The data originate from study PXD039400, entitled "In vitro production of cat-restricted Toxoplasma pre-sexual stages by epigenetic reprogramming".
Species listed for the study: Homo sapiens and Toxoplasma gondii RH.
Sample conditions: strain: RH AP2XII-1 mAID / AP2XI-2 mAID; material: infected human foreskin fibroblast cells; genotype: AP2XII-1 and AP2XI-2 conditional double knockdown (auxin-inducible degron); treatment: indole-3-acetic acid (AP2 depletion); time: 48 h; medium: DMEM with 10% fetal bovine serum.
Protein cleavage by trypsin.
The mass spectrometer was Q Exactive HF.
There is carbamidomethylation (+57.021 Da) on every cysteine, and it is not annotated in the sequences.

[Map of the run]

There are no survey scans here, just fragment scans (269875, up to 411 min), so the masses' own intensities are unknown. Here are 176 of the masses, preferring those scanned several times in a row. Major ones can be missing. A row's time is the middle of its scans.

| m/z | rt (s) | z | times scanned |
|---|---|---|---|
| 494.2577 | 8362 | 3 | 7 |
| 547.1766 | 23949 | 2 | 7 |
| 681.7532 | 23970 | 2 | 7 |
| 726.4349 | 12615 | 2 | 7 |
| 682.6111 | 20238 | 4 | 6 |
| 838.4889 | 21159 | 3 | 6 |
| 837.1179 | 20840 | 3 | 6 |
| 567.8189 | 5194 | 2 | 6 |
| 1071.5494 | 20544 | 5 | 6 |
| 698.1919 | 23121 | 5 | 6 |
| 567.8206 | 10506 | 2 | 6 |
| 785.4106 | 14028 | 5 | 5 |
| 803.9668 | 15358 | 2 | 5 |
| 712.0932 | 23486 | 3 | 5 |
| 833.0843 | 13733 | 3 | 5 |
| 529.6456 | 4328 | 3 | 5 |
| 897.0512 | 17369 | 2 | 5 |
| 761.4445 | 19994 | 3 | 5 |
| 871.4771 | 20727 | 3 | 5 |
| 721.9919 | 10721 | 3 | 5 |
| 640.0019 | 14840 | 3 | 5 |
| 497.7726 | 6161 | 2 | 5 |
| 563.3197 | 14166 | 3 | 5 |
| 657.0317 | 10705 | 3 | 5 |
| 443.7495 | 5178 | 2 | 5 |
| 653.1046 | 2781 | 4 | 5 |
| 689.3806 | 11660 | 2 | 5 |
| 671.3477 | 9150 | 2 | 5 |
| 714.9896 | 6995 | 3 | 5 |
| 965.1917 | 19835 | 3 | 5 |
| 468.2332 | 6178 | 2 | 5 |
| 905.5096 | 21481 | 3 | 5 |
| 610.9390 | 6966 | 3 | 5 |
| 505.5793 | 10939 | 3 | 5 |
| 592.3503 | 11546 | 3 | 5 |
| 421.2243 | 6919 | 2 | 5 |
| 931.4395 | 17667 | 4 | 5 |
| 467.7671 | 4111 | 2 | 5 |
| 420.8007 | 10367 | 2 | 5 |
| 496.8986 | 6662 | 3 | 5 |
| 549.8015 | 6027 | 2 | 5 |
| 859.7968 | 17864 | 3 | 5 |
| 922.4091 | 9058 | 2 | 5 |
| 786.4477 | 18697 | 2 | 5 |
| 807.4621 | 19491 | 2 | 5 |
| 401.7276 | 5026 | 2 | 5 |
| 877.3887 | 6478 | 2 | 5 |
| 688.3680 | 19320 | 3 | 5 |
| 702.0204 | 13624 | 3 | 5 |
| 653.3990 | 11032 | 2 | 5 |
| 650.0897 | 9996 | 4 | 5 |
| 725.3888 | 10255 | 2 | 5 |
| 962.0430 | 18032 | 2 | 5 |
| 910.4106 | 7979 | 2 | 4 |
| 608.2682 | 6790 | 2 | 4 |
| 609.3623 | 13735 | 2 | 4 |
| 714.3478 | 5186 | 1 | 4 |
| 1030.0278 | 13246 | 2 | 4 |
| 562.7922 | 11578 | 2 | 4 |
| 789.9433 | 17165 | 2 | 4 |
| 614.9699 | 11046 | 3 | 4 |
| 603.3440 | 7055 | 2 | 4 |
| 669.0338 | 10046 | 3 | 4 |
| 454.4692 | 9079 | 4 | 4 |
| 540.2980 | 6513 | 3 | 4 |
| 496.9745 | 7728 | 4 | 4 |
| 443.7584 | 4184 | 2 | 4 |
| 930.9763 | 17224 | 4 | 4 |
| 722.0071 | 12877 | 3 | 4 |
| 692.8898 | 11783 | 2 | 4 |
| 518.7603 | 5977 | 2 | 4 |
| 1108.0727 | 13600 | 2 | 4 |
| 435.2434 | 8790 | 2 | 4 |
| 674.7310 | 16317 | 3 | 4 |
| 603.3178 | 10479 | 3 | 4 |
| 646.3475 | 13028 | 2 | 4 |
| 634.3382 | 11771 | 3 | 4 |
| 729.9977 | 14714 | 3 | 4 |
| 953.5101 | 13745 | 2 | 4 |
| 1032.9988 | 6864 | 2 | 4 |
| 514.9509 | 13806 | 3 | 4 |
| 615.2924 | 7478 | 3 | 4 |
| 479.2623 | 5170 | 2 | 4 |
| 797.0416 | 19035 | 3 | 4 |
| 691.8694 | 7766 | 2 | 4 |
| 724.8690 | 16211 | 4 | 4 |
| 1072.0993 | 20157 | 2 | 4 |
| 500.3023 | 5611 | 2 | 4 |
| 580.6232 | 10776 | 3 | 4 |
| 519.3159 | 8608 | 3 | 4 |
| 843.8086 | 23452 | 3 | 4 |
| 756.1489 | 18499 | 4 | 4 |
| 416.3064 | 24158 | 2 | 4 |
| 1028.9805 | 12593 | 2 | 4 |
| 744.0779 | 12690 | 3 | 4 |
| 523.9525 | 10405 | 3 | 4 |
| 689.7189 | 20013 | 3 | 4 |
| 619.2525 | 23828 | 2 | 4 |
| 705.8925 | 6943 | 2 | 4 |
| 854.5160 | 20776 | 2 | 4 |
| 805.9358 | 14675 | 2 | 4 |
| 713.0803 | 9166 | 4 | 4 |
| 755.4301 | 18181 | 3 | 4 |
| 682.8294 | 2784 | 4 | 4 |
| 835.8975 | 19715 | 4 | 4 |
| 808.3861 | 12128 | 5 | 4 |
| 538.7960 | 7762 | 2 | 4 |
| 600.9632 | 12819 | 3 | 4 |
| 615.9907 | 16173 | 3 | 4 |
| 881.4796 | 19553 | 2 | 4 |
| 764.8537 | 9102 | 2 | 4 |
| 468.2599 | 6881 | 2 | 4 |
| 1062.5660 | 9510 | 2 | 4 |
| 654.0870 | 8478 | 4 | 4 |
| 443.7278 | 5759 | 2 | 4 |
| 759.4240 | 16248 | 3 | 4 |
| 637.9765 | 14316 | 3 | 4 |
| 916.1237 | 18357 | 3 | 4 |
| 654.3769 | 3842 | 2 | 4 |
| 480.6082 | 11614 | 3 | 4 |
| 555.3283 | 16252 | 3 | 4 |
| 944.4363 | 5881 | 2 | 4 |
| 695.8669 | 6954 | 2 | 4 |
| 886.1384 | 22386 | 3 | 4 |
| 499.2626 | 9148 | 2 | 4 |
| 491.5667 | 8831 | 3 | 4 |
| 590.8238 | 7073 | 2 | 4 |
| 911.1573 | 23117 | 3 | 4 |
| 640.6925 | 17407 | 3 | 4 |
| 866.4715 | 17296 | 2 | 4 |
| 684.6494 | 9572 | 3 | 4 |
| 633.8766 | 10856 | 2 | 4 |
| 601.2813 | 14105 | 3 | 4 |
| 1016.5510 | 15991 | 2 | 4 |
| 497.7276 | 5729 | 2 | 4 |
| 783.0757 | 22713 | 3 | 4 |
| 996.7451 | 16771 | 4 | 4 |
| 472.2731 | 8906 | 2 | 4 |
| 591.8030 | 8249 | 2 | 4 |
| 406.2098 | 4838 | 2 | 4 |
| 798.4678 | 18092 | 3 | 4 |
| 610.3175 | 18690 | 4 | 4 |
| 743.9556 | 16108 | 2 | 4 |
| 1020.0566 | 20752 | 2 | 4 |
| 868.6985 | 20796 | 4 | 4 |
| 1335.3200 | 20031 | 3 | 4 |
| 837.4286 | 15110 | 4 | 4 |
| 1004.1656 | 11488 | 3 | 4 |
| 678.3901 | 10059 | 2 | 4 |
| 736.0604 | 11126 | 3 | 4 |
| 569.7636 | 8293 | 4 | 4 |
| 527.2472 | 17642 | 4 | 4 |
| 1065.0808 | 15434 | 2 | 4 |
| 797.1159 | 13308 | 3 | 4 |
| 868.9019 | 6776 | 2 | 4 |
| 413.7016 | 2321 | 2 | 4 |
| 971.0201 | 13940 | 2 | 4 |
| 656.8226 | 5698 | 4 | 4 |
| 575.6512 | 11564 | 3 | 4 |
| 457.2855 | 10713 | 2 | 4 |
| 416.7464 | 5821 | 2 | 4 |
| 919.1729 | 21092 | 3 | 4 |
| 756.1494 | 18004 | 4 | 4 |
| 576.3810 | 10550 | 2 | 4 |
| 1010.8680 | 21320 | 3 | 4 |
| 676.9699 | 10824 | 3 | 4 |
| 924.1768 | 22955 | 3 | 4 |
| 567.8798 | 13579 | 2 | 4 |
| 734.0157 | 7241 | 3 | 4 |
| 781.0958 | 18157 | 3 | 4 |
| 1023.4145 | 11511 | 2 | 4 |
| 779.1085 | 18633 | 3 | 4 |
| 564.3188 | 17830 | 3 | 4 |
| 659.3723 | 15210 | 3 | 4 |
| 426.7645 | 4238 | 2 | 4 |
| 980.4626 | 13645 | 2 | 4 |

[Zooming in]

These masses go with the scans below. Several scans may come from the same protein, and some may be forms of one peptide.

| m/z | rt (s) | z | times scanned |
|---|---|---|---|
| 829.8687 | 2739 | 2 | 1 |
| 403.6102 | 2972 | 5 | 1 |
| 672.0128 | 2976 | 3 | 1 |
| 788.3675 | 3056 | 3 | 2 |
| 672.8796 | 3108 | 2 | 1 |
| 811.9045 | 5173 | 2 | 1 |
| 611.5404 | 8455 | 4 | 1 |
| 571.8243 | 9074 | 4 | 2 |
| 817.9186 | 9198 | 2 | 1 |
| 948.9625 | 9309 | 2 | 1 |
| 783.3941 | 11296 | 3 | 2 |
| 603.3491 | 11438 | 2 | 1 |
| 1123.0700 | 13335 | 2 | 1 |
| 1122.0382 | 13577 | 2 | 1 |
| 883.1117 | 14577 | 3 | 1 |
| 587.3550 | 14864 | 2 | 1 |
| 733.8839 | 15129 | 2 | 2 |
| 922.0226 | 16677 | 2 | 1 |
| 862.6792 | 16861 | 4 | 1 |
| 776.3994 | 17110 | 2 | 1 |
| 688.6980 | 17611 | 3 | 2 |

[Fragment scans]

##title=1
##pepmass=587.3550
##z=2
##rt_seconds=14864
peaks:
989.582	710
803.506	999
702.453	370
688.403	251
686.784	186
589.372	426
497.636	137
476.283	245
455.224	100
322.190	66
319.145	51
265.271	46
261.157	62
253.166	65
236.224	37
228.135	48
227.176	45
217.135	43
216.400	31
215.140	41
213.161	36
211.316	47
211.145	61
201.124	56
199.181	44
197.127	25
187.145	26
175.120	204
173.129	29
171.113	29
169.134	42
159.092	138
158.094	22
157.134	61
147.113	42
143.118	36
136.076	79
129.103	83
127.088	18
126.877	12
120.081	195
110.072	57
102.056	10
Top candidate: ALWTLILTSR, near certain, 99%
Ion assignments: 803.506 y7, 989.582 y8, 589.372 y5, 702.453 y6, 476.283 y4, 175.120 y1, 159.092 immonium W, 157.134 a2, 227.176 LI internal, 199.181 LI-CO internal, 215.140 TL internal, 187.145 TL-CO internal, 197.127 TL-H2O internal, 158.094 y1-NH3

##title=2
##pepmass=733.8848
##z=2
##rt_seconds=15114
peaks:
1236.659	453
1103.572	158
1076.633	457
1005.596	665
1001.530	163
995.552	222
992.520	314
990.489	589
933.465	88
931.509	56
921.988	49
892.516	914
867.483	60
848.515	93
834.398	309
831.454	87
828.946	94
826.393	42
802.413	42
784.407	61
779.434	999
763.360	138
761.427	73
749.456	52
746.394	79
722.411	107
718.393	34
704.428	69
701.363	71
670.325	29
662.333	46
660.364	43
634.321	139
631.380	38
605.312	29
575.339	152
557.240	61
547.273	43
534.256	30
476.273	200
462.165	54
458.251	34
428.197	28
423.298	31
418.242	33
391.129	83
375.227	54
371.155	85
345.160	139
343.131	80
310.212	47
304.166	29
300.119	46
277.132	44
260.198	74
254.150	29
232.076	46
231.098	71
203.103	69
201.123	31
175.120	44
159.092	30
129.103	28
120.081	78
Top candidate: TECALLGFVTDLK, near certain, 99%
Ion assignments: 779.434 y7, 892.516 y8, 1005.596 y9, 1076.633 y10, 1236.659 y11, 476.273 y4, 575.339 y5, 345.160 CAL internal, 722.411 y6, 391.129 b3, 120.081 immonium F, 260.198 y2, 761.427 y7-H2O, 231.098 b2, 203.103 a2, 557.240 b5-H2O, 462.165 b4, 375.227 y3, 232.076 CA internal, 201.123 VT internal, 304.166 GFV internal, 670.325 b6-H2O, 129.103 y1-H2O

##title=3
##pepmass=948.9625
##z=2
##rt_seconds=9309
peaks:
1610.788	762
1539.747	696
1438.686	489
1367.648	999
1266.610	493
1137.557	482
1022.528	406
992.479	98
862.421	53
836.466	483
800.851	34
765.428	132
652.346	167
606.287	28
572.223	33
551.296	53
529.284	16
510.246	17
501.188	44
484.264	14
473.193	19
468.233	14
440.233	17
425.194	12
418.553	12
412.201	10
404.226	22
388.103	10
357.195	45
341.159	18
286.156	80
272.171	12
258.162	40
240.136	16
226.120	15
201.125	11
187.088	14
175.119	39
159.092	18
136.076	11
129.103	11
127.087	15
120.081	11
Top candidate: VWATATEDADALTFGATR at M+1, near certain, 99%
Ion assignments: 1367.648 y13, 1539.747 y15, 1266.610 y12, 1438.686 y14, 836.466 y8, 1137.557 y11, 1022.528 y10, 652.346 y6, 765.428 y7, 286.156 b2, 551.296 y5, 357.195 b3, 258.162 a2, 175.119 y1, 404.226 y4, 159.092 immonium W, 440.233 b4-H2O, 529.284 b5, 120.081 immonium F

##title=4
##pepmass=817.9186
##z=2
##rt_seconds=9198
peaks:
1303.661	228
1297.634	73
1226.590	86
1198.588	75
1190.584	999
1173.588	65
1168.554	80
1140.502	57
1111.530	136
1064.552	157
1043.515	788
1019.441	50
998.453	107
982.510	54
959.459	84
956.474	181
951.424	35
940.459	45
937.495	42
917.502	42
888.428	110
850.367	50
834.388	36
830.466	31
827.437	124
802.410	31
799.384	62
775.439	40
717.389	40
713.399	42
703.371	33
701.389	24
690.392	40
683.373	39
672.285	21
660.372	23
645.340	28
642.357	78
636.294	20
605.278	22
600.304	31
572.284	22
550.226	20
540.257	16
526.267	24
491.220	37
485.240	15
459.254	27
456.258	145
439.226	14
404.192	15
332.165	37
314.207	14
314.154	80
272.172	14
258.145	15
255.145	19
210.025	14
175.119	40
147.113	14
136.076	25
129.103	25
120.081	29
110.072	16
Top candidate: MSLLFSENASVPSPR, near certain, 99%
Ion assignments: 1190.584 y11, 1043.515 y10, 1303.661 y12, 956.474 y9, 456.258 y4, 827.437 y8, 314.154 b3-H2O, 642.357 y6, 713.399 y7, 175.119 y1, 332.165 b3, 120.081 immonium F, 255.145 y2-NH3, 258.145 ASV internal, 272.172 y2, 314.207 SLL internal, 439.226 y4-NH3

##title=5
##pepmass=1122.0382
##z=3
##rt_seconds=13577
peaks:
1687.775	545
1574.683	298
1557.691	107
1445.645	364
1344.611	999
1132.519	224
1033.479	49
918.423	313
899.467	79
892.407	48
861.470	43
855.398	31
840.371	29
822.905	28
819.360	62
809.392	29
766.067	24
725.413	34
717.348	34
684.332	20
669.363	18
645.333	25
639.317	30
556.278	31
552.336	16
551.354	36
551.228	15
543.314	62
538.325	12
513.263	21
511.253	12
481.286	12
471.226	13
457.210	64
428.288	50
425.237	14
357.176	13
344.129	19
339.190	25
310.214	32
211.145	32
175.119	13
Top candidate: not identified
Some peaks fit a peptide that may have been co-isolated: DMPLVLETPDVDNSGPAMWR, 2+, precursor 1122.04. Ions: 175.119 y1, 344.129 b3, 457.210 b4, 556.278 b5, 669.363 b6, 717.348 y6, 918.423 y8, 1132.519 y10, 1445.645 y13, 1574.683 y14, 1687.775 y15

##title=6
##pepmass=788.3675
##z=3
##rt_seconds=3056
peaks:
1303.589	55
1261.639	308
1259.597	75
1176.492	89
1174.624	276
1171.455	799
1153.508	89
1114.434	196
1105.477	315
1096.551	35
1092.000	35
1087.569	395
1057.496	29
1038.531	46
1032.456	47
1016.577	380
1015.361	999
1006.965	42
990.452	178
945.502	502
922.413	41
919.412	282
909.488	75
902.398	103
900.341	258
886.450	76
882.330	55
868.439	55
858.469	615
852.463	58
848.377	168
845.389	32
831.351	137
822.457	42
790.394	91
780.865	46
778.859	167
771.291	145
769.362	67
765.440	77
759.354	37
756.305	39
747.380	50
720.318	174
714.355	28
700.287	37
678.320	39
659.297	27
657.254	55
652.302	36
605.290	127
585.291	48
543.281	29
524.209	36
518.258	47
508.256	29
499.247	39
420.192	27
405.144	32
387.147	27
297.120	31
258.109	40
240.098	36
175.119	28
Top candidate: VEVKEEATEATADAAQDSGGQEK, near certain, 99%
Ion assignments: 1105.477 y11, 919.412 y9, 990.452 y10, 720.318 y7, 848.377 y8, 831.351 y8-NH3, 605.290 y6, 886.450 b8, 868.439 b8-H2O, 585.291 b11-H2O(2+), 518.258 y5, 258.109 ADA internal, 678.320 b13-H2O(2+), 499.247 b9-H2O(2+), 508.256 b9(2+)
Apparently also in the isolation window: EGQSSAASPSSAIVER, 2+, precursor 788.39. Ions: 175.119 y1, 858.469 y8, 945.502 y9, 1087.569 y11, 1261.639 y13

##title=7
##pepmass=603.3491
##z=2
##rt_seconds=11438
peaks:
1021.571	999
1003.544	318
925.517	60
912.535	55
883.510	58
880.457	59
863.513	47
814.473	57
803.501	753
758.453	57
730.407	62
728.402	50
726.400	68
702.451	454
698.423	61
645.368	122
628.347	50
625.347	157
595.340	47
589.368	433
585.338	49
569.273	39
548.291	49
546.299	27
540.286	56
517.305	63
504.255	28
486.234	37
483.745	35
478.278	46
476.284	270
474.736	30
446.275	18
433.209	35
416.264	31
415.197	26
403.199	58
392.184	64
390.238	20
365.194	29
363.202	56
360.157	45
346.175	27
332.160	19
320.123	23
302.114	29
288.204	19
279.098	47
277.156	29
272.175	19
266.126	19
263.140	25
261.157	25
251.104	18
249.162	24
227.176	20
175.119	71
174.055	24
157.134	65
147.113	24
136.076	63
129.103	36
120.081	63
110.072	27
Against scan 1, this peptide measures about 31.99 Da heavier. Shared peaks include scan 1's y1, y4, y5, y6 and y7. Shifted by that mass: that scan's y8 to 1021.571.
Top candidate: ALW[Dioxidation]TLILTSR, very likely, 90%
Ion assignments: 1021.571 y8, 803.501 y7, 702.451 y6, 589.368 y5, 476.284 y4, 175.119 y1, 157.134 a2, 403.199 b3, 363.202 y3, 486.234 b4-H2O, 433.209 LW[Dioxidation]T internal, 302.114 W[Dioxidation]T-H2O internal, 346.175 y3-NH3, 415.197 LW[Dioxidation]T-H2O internal, 320.123 W[Dioxidation]T internal, 227.176 LI internal, 332.160 LW[Dioxidation] internal

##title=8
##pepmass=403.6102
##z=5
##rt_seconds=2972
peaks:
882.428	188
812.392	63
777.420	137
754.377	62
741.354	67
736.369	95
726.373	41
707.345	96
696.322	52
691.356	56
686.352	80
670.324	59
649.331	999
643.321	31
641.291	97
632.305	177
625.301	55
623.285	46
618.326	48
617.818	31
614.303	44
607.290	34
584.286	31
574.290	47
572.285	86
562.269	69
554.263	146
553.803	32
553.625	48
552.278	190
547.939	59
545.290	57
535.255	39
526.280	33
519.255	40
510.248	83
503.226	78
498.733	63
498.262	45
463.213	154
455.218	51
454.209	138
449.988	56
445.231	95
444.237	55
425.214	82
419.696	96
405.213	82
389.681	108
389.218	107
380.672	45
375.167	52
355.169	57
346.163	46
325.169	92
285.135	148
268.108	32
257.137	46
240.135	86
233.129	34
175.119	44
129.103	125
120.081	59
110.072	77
Top candidate: AFHSSLHESIQKPYNQK, near certain, 99%
Ion assignments: 649.331 y5, 552.278 y4, 632.305 y5-NH3, 777.420 y6, 129.103 y1-H2O, 389.218 y3, 325.169 y5(2+), 425.214 HSSL internal, 686.352 y11(2+), 503.226 PYNQ internal, 110.072 immonium H, 498.733 b9(2+), 120.081 immonium F, 625.301 b6-H2O, 375.167 PYN internal, 455.218 b8(2+), 553.625 y14(3+), 535.255 y4-NH3, 643.321 b6, 617.818 y10(2+)

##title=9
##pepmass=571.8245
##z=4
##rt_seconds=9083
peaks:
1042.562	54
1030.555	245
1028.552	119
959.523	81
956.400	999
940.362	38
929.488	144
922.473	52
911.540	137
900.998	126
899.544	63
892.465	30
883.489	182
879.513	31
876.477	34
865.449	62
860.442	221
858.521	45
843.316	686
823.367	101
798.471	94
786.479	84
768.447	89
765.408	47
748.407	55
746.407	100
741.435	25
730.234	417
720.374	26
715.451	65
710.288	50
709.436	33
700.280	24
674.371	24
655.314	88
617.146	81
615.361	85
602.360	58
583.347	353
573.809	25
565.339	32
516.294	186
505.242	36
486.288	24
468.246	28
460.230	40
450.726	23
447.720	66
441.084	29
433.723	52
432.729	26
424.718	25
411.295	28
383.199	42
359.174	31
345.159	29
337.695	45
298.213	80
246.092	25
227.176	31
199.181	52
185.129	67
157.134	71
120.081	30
Top candidate: LLEQGVRPVYVFDGKPPELK, very likely, 90%
Ion assignments: 583.347 y5, 1030.555 y9, 883.489 y8, 900.998 y16(2+), 768.447 y7, 199.181 a2, 876.477 b8-NH3, 565.339 y5-H2O, 227.176 b2, 120.081 immonium F, 486.288 y4

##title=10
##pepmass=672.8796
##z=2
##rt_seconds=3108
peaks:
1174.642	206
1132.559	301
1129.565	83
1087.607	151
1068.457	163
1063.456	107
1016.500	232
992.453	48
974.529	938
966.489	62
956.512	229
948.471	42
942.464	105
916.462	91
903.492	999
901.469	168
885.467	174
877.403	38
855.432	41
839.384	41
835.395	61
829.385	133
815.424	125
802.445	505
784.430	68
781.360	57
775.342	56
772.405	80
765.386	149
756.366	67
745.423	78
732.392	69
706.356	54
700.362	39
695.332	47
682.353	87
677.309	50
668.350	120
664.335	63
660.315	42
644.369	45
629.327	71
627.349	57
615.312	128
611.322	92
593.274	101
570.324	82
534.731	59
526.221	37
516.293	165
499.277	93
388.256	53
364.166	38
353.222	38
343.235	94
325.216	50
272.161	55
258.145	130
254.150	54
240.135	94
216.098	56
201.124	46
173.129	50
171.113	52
Top candidate: VASLATGTQQIQK, near certain, 99%
Ion assignments: 903.492 y8, 974.529 y9, 802.445 y7, 956.512 y9-H2O, 1174.642 y11, 1087.607 y10, 258.145 b3, 240.135 b3-H2O, 745.423 y6, 784.430 y7-H2O, 627.349 y5-NH3, 272.161 ASL internal, 254.150 ASL-H2O internal, 388.256 y3, 171.113 b2, 173.129 SL-CO internal, 201.124 SL internal, 644.369 y5, 353.222 b4-H2O

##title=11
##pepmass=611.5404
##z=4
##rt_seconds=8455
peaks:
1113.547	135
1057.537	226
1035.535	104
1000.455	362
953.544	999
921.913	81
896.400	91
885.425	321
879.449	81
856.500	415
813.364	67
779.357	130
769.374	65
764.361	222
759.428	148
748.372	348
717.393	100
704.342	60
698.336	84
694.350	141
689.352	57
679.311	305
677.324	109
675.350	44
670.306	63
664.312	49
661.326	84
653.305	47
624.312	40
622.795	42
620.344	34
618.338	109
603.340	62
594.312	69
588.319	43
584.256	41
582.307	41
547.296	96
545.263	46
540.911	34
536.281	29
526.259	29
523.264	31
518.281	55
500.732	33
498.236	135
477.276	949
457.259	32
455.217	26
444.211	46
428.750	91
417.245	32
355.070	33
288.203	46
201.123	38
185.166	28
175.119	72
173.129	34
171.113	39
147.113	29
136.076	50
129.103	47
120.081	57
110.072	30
Top candidate: EEITKDAEGLDEIDHAEMELR, near certain, 99%
Ion assignments: 1000.455 y8, 748.372 y6, 885.425 y7, 679.311 y11(2+), 764.361 y13(2+), 1113.547 y9, 677.324 y5, 698.336 b6-H2O, 921.913 y16(2+), 175.119 y1, 769.374 b7-H2O, 670.306 y11-H2O(2+), 444.211 KDAE internal, 288.203 y2, 500.732 y8(2+), 417.245 y3, 110.072 immonium H, 455.217 b4-H2O

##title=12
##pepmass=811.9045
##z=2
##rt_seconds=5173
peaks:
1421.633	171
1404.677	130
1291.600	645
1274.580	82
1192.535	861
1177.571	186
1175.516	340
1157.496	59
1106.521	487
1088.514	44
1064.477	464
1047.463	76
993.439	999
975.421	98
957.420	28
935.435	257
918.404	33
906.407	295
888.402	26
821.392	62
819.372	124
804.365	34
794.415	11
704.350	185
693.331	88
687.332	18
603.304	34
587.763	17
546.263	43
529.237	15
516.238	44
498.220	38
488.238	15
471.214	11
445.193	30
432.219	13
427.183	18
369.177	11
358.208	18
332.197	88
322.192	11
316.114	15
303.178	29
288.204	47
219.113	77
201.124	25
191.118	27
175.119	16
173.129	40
Top candidate: AFLVQENQFNEQR, near certain, 99%
Ion assignments: 1192.535 y9, 1291.600 y10, 1064.477 y8, 1175.516 y9-NH3, 935.435 y7, 1404.677 y11, 332.197 b3, 693.331 y5, 1274.580 y10-NH3, 219.113 b2, 821.392 y6, 546.263 y4, 804.365 y6-NH3, 918.404 y7-NH3, 303.178 y2, 191.118 a2, 587.763 y9-H2O(2+), 175.119 y1, 529.237 y4-NH3, 432.219 y3
Apparently also in the isolation window: SLEDALSSDTSGHFR, 2+, precursor 811.38. Ions: 201.124 b2, 445.193 b4, 603.304 y5, 704.350 y6, 819.372 y7, 906.407 y8, 993.439 y9, 1106.521 y10, 1421.633 y13

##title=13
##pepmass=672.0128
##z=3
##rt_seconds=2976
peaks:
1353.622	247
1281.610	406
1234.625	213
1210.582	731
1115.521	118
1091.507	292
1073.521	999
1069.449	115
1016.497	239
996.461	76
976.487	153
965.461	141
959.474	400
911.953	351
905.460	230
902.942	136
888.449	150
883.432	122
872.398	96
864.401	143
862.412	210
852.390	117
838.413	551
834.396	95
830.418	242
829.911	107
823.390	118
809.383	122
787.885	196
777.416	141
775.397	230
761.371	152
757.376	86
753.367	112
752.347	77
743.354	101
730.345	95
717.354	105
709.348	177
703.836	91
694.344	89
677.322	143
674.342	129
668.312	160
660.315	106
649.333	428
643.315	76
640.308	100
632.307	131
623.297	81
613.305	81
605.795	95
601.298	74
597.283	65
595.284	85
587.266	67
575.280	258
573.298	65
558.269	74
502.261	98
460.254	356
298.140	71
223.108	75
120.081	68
The same neutral mass as scan 8, at another charge and at about the same time. Shared peaks include that scan's b6, y5 and y6.
Top candidate: AFHSSLHESIQKPYNQK, very likely, 90%
Ion assignments: 649.333 y5, 1091.507 b10-H2O, 905.460 y7, 1234.625 y10, 888.449 y7-NH3, 777.416 y6, 632.307 y5-NH3, 674.342 b12-H2O(2+), 829.911 y14(2+), 643.315 b6, 996.461 b9, 120.081 immonium F

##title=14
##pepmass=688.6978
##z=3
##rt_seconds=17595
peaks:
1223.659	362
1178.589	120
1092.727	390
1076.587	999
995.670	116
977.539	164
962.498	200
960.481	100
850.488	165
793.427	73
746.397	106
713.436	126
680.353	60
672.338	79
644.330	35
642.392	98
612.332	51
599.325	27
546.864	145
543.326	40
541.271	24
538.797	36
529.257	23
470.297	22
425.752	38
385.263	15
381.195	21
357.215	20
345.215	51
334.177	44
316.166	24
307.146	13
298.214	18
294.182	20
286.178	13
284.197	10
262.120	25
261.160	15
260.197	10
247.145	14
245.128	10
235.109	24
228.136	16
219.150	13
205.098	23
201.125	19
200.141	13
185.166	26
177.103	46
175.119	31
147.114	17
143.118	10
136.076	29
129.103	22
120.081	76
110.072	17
Top candidate: GFGFVSFVFPEHAVASLPR, near certain, 99%
Ion assignments: 1076.587 y10, 1223.659 y11, 962.498 y9-NH3, 850.488 y8, 713.436 y7, 642.392 y6, 120.081 immonium F, 612.332 y11(2+), 177.103 a2, 334.177 FVS internal, 543.326 y5, 425.752 y8(2+), 538.797 y10(2+), 175.119 y1, 262.120 b3, 235.109 SF internal, 316.166 FVS-H2O internal, 205.098 b2, 357.215 y7(2+), 201.125 SL internal, 110.072 immonium H, 228.136 y4-NH3(2+), 385.263 y3, 247.145 FV internal, 219.150 FV-CO internal, 245.128 FP internal

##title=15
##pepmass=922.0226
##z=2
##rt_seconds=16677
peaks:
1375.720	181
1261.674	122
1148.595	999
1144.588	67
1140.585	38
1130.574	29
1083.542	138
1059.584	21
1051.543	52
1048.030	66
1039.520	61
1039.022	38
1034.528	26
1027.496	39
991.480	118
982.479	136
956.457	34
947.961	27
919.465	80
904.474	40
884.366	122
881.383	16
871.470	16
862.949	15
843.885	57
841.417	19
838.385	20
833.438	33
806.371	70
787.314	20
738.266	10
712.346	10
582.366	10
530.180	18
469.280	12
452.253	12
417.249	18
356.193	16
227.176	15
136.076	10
Top candidate: LLIQNLPFATTVDELR, near certain, 99%
Ion assignments: 1148.595 y10, 1375.720 y12, 1261.674 y11, 1051.543 y9, 904.474 y8, 833.438 y7, 1130.574 y10-H2O, 1034.528 y9-NH3, 417.249 y3, 356.193 IQN internal, 227.176 b2, 469.280 LIQN internal, 582.366 b5

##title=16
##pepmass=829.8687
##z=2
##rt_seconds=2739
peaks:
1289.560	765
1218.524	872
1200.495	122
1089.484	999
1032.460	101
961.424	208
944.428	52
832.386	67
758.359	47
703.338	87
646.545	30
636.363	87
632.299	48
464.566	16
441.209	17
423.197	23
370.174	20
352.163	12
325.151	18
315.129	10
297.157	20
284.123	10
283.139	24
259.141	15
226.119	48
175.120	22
Top candidate: SGPQAEGAEEAGAEAER, near certain, 99%
Ion assignments: 1089.484 y11, 1218.524 y12, 1289.560 y13, 961.424 y9, 1032.460 y10, 703.338 y7, 832.386 y8, 632.299 y6, 226.119 PQ internal, 283.139 GPQ internal, 423.197 b5-H2O, 175.120 y1, 370.174 b4, 297.157 PQA internal, 441.209 b5, 352.163 b4-H2O

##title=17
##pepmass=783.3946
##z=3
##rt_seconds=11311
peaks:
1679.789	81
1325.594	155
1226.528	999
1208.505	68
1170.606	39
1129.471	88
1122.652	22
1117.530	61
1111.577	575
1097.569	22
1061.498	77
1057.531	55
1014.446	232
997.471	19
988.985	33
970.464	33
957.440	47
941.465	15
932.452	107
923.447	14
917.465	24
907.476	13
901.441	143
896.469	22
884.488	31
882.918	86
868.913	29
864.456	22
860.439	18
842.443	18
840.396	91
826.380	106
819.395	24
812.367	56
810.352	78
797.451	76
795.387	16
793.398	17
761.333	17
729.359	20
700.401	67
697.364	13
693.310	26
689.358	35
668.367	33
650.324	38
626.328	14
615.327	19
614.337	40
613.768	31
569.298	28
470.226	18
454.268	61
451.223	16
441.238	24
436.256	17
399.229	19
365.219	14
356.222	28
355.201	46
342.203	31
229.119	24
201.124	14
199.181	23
Top candidate: ILEVVDPEKVPDGFCFQEAR, near certain, 99%
Ion assignments: 1226.528 y10, 1014.446 y8, 1325.594 y11, 840.396 y14(2+), 1129.471 y9, 1679.789 y14, 810.352 y6, 1061.498 y18(2+), 1208.505 y10-H2O, 454.268 PEKV internal, 957.440 y7, 355.201 PEK internal, 650.324 y5, 613.768 y10(2+), 356.222 b3, 199.181 a2, 1122.652 b10, 470.226 DPEK internal, 923.447 b16(2+)
Apparently also in the isolation window: EVLLPLPDAEGLSGR, 2+, precursor 783.43. Ions: 229.119 b2, 342.203 b3, 689.358 y7, 901.441 y9, 1111.577 y11

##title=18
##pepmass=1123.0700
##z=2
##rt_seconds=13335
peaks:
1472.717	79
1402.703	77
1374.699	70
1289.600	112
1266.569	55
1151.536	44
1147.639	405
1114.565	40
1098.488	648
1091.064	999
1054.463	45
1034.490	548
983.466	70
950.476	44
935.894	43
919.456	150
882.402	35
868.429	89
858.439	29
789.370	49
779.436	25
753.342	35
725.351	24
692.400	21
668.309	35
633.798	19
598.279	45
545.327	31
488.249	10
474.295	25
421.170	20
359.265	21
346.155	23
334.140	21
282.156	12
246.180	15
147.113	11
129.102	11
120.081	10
Top candidate: [Acetyl]-M[Oxidation]RPPQSLDDPASLSFADLVK, near certain, 99%
Ion assignments: 1091.064 prec-CH4SO(2+), 1098.488 b9, 1034.490 b9-CH4SO, 1147.639 y11, 868.429 b7, 1402.703 b13-CH4SO, 983.466 b8, 1266.569 b11, 598.279 b10(2+), 950.476 y18(2+), 1114.565 prec-NH3(2+), 668.309 b5, 545.327 y5, 474.295 y4, 779.436 y7, 725.351 b13-NH3(2+), 346.155 b2, 692.400 y6, 334.140 FAD internal, 359.265 y3, 421.170 SFAD internal, 633.798 b11(2+), 246.180 y2, 282.156 b2-CH4SO, 147.113 y1, 129.102 y1-H2O, 120.081 immonium F

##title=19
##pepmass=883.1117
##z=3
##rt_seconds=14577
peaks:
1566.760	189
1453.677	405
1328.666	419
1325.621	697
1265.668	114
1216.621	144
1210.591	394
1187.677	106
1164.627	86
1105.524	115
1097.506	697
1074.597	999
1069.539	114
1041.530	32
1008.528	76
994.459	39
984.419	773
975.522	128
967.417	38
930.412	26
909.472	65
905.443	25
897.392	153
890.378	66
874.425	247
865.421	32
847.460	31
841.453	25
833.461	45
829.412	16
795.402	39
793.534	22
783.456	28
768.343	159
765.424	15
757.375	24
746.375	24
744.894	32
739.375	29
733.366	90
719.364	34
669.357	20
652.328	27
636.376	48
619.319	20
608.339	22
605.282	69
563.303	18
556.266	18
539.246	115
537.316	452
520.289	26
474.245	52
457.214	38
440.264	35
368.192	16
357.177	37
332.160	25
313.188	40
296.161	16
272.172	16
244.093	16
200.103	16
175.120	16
Top candidate: unidentified
Some peaks fit a peptide that may have been co-isolated: QALQDLLSEYMGNAGR, 2+, precursor 883.43. Ions: 175.120 y1, 200.103 b2, 313.188 b3, 474.245 y5, 605.282 y6, 669.357 b6, 768.343 y7, 897.392 y8, 984.419 y9, 1097.506 y10, 1210.591 y11, 1325.621 y12, 1453.677 y13, 1566.760 y14

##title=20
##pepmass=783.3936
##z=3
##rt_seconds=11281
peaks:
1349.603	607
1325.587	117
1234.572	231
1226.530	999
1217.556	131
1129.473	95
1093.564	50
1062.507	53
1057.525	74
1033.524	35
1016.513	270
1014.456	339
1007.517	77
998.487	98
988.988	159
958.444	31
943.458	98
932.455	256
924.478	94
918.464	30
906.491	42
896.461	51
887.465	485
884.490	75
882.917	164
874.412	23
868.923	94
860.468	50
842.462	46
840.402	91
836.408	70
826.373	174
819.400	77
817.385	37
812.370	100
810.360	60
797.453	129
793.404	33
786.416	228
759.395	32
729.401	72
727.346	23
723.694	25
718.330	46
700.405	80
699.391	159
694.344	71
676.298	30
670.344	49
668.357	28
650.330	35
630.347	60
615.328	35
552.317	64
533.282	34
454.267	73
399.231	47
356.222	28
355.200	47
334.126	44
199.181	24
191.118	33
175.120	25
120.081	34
The same precursor as scan 17. Shared peaks include that scan's b3, y5, y6, y8, y9, y10, y11 and y14(2+).
Top candidate: ILEVVDPEKVPDGFCFQEAR, near certain, 99%
Ion assignments: 1226.530 y10, 1014.456 y8, 1325.587 y11, 1129.473 y9, 840.402 y14(2+), 454.267 PEKV internal, 810.360 y6, 355.200 PEK internal, 718.330 y12-H2O(2+), 650.330 y5, 120.081 immonium F, 356.222 b3, 175.120 y1, 199.181 a2, 727.346 y12(2+)

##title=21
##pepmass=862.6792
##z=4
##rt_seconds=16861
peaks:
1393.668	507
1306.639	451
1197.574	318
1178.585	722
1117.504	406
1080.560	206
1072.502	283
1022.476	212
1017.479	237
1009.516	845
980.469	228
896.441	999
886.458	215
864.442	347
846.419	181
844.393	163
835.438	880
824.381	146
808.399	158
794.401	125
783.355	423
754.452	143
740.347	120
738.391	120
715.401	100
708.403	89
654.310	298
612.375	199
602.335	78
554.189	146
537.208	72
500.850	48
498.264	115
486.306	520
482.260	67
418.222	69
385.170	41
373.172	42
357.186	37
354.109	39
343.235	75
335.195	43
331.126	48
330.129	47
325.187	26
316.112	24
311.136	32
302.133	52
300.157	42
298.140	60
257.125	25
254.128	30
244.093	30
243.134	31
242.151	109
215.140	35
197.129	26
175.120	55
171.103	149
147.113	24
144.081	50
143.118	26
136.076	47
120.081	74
Top candidate: GIALEAQGQWAAALCHYDSLLSQQPHDPLTR at M+1, toss-up, 40%; or GIALEAQ[Deamidated]GQWAAALCHYDSLLSQQPHDPLTR, long shot, 10%; or GIALEAQGQ[Deamidated]WAAALCHYDSLLSQQPHDPLTR, long shot, 10%
A deamidated peptide is hard to tell from a heavier isotope of the unmodified one.
Ion assignments, assuming the first: 835.438 y7, 1178.585 y10, 486.306 y4, 1306.639 b24(2+), 738.391 y6, 242.151 b3, 418.222 y7(2+), 482.260 y8(2+), 175.120 y1, 136.076 immonium Y, 143.118 a2, 257.125 AQG internal

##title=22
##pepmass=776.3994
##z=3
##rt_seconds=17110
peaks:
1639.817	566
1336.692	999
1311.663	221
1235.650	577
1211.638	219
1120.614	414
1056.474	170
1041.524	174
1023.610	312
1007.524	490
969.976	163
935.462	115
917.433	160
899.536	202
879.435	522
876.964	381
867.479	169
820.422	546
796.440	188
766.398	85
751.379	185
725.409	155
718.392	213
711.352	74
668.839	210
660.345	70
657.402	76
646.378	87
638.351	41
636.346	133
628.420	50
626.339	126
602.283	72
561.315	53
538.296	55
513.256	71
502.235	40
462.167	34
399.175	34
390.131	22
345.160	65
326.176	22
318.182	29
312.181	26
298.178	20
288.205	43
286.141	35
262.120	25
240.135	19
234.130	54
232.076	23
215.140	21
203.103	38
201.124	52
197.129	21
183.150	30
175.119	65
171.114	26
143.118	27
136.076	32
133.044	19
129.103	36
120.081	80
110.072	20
Compared with scan 2, this peptide measures about 860.42 Da heavier. Recurring here: that scan's b4. Moved by the same mass: that scan's y2 to 1120.614 (y9 here), y3 to 1235.650 (y10 here), y4 to 1336.692 (y11 here).
Top candidate: TECALLGFVTDLKQDYQAVR, near certain, 99%
Ion assignments: 1336.692 y11, 1235.650 y10, 1639.817 y14, 820.422 y14(2+), 879.435 y7, 1007.524 y8, 1120.614 y9, 876.964 y15(2+), 718.392 y12(2+), 668.839 y11(2+), 751.379 y6, 636.346 y5, 120.081 immonium F, 660.345 y11-NH3(2+), 345.160 CAL internal, 175.119 y1, 201.124 VT internal, 203.103 a2, 462.167 b4, 136.076 immonium Y, 318.182 LGF internal, 143.118 LG-CO internal, 171.114 LG internal, 232.076 CA internal, 133.044 immonium C(cam)

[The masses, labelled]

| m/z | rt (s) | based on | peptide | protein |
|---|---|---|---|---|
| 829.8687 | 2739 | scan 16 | SGPQAEGAEEAGAEAER | Flap endonuclease 1 (B6KHT0) |
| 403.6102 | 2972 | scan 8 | AFHSSLHESIQKPYNQK | ATP2B4 |
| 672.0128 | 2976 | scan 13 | AFHSSLHESIQKPYNQK | ATP2B4 |
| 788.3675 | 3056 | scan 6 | VEVKEEATEATADAAQDSGGQEK | Flap endonuclease 1 (B6KHT0) |
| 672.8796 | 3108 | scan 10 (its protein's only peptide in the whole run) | VASLATGTQQIQK | Dense granule protein GRA11 (A0A7J6KGU0) (rests on one peptide) |
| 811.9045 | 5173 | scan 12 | AFLVQENQFNEQR | Flap endonuclease 1 (B6KHT0) |
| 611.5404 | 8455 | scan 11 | EEITKDAEGLDEIDHAEMELR | ATP2B4 |
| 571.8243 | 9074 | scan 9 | LLEQGVRPVYVFDGKPPELK | Flap endonuclease 1 (B6KHT0) |
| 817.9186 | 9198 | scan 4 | MSLLFSENASVPSPR | Flap endonuclease 1 (B6KHT0) |
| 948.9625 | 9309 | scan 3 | VWATATEDADALTFGATR at M+1 | Flap endonuclease 1 (B6KHT0) |
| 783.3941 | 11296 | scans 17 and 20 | ILEVVDPEKVPDGFCFQEAR | Flap endonuclease 1 (B6KHT0) |
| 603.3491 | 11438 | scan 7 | ALW[Dioxidation]TLILTSR | ER membrane protein complex subunit 2 (B9QP59) |
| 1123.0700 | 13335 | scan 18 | [Acetyl]-M[Oxidation]RPPQSLDDPASLSFADLVK | ER membrane protein complex subunit 2 (B9QP59) |
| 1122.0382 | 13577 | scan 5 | not assigned | - |
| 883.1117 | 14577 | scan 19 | not assigned | - |
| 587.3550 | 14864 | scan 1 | ALWTLILTSR | ER membrane protein complex subunit 2 (B9QP59) |
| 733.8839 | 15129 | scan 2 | TECALLGFVTDLK | ATP2B4 |
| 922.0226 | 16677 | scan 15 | LLIQNLPFATTVDELR | RNA recognition motif-containing protein (V4Z6W5) |
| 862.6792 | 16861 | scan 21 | GIALEAQGQWAAALCHYDSLLSQQPHDPLTR at M+1 (only a guess) | ER membrane protein complex subunit 2 (B9QP59), if the peptide is right |
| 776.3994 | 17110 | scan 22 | TECALLGFVTDLKQDYQAVR | ATP2B4 |
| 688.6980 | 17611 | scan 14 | GFGFVSFVFPEHAVASLPR | RNA recognition motif-containing protein (V4Z6W5) |

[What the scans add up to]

- Scans 1, 7 and 18: 2 peptides of ER membrane protein complex subunit 2 (BN1205_109340, B9QP59, Toxoplasma gondii). These scans cover residues 1-20 and 229-238 of its 347 residues. Scan 21 may belong here too.
- Scans 2, 8, 11, 13 and 22: 4 peptides of Plasma membrane calcium-transporting ATPase 4 (ATP2B4, P23634, Homo sapiens). These scans cover residues 535-554, 1067-1087 and 1145-1161 of its 1241 residues.
- Scans 3, 4, 6, 9, 12, 16, 17 and 20: 7 peptides of Flap endonuclease 1 (BN1205_000730, B6KHT0, Toxoplasma gondii). These scans cover residues 76-95, 174-191, 269-288, 316-328, 421-437, 476-498 and 515-529 of its 552 residues.
- Scans 14 and 15: 2 peptides of RNA recognition motif-containing protein (BN1205_010075, V4Z6W5, Toxoplasma gondii). These scans cover residues 478-493 and 518-536 of its 1149 residues.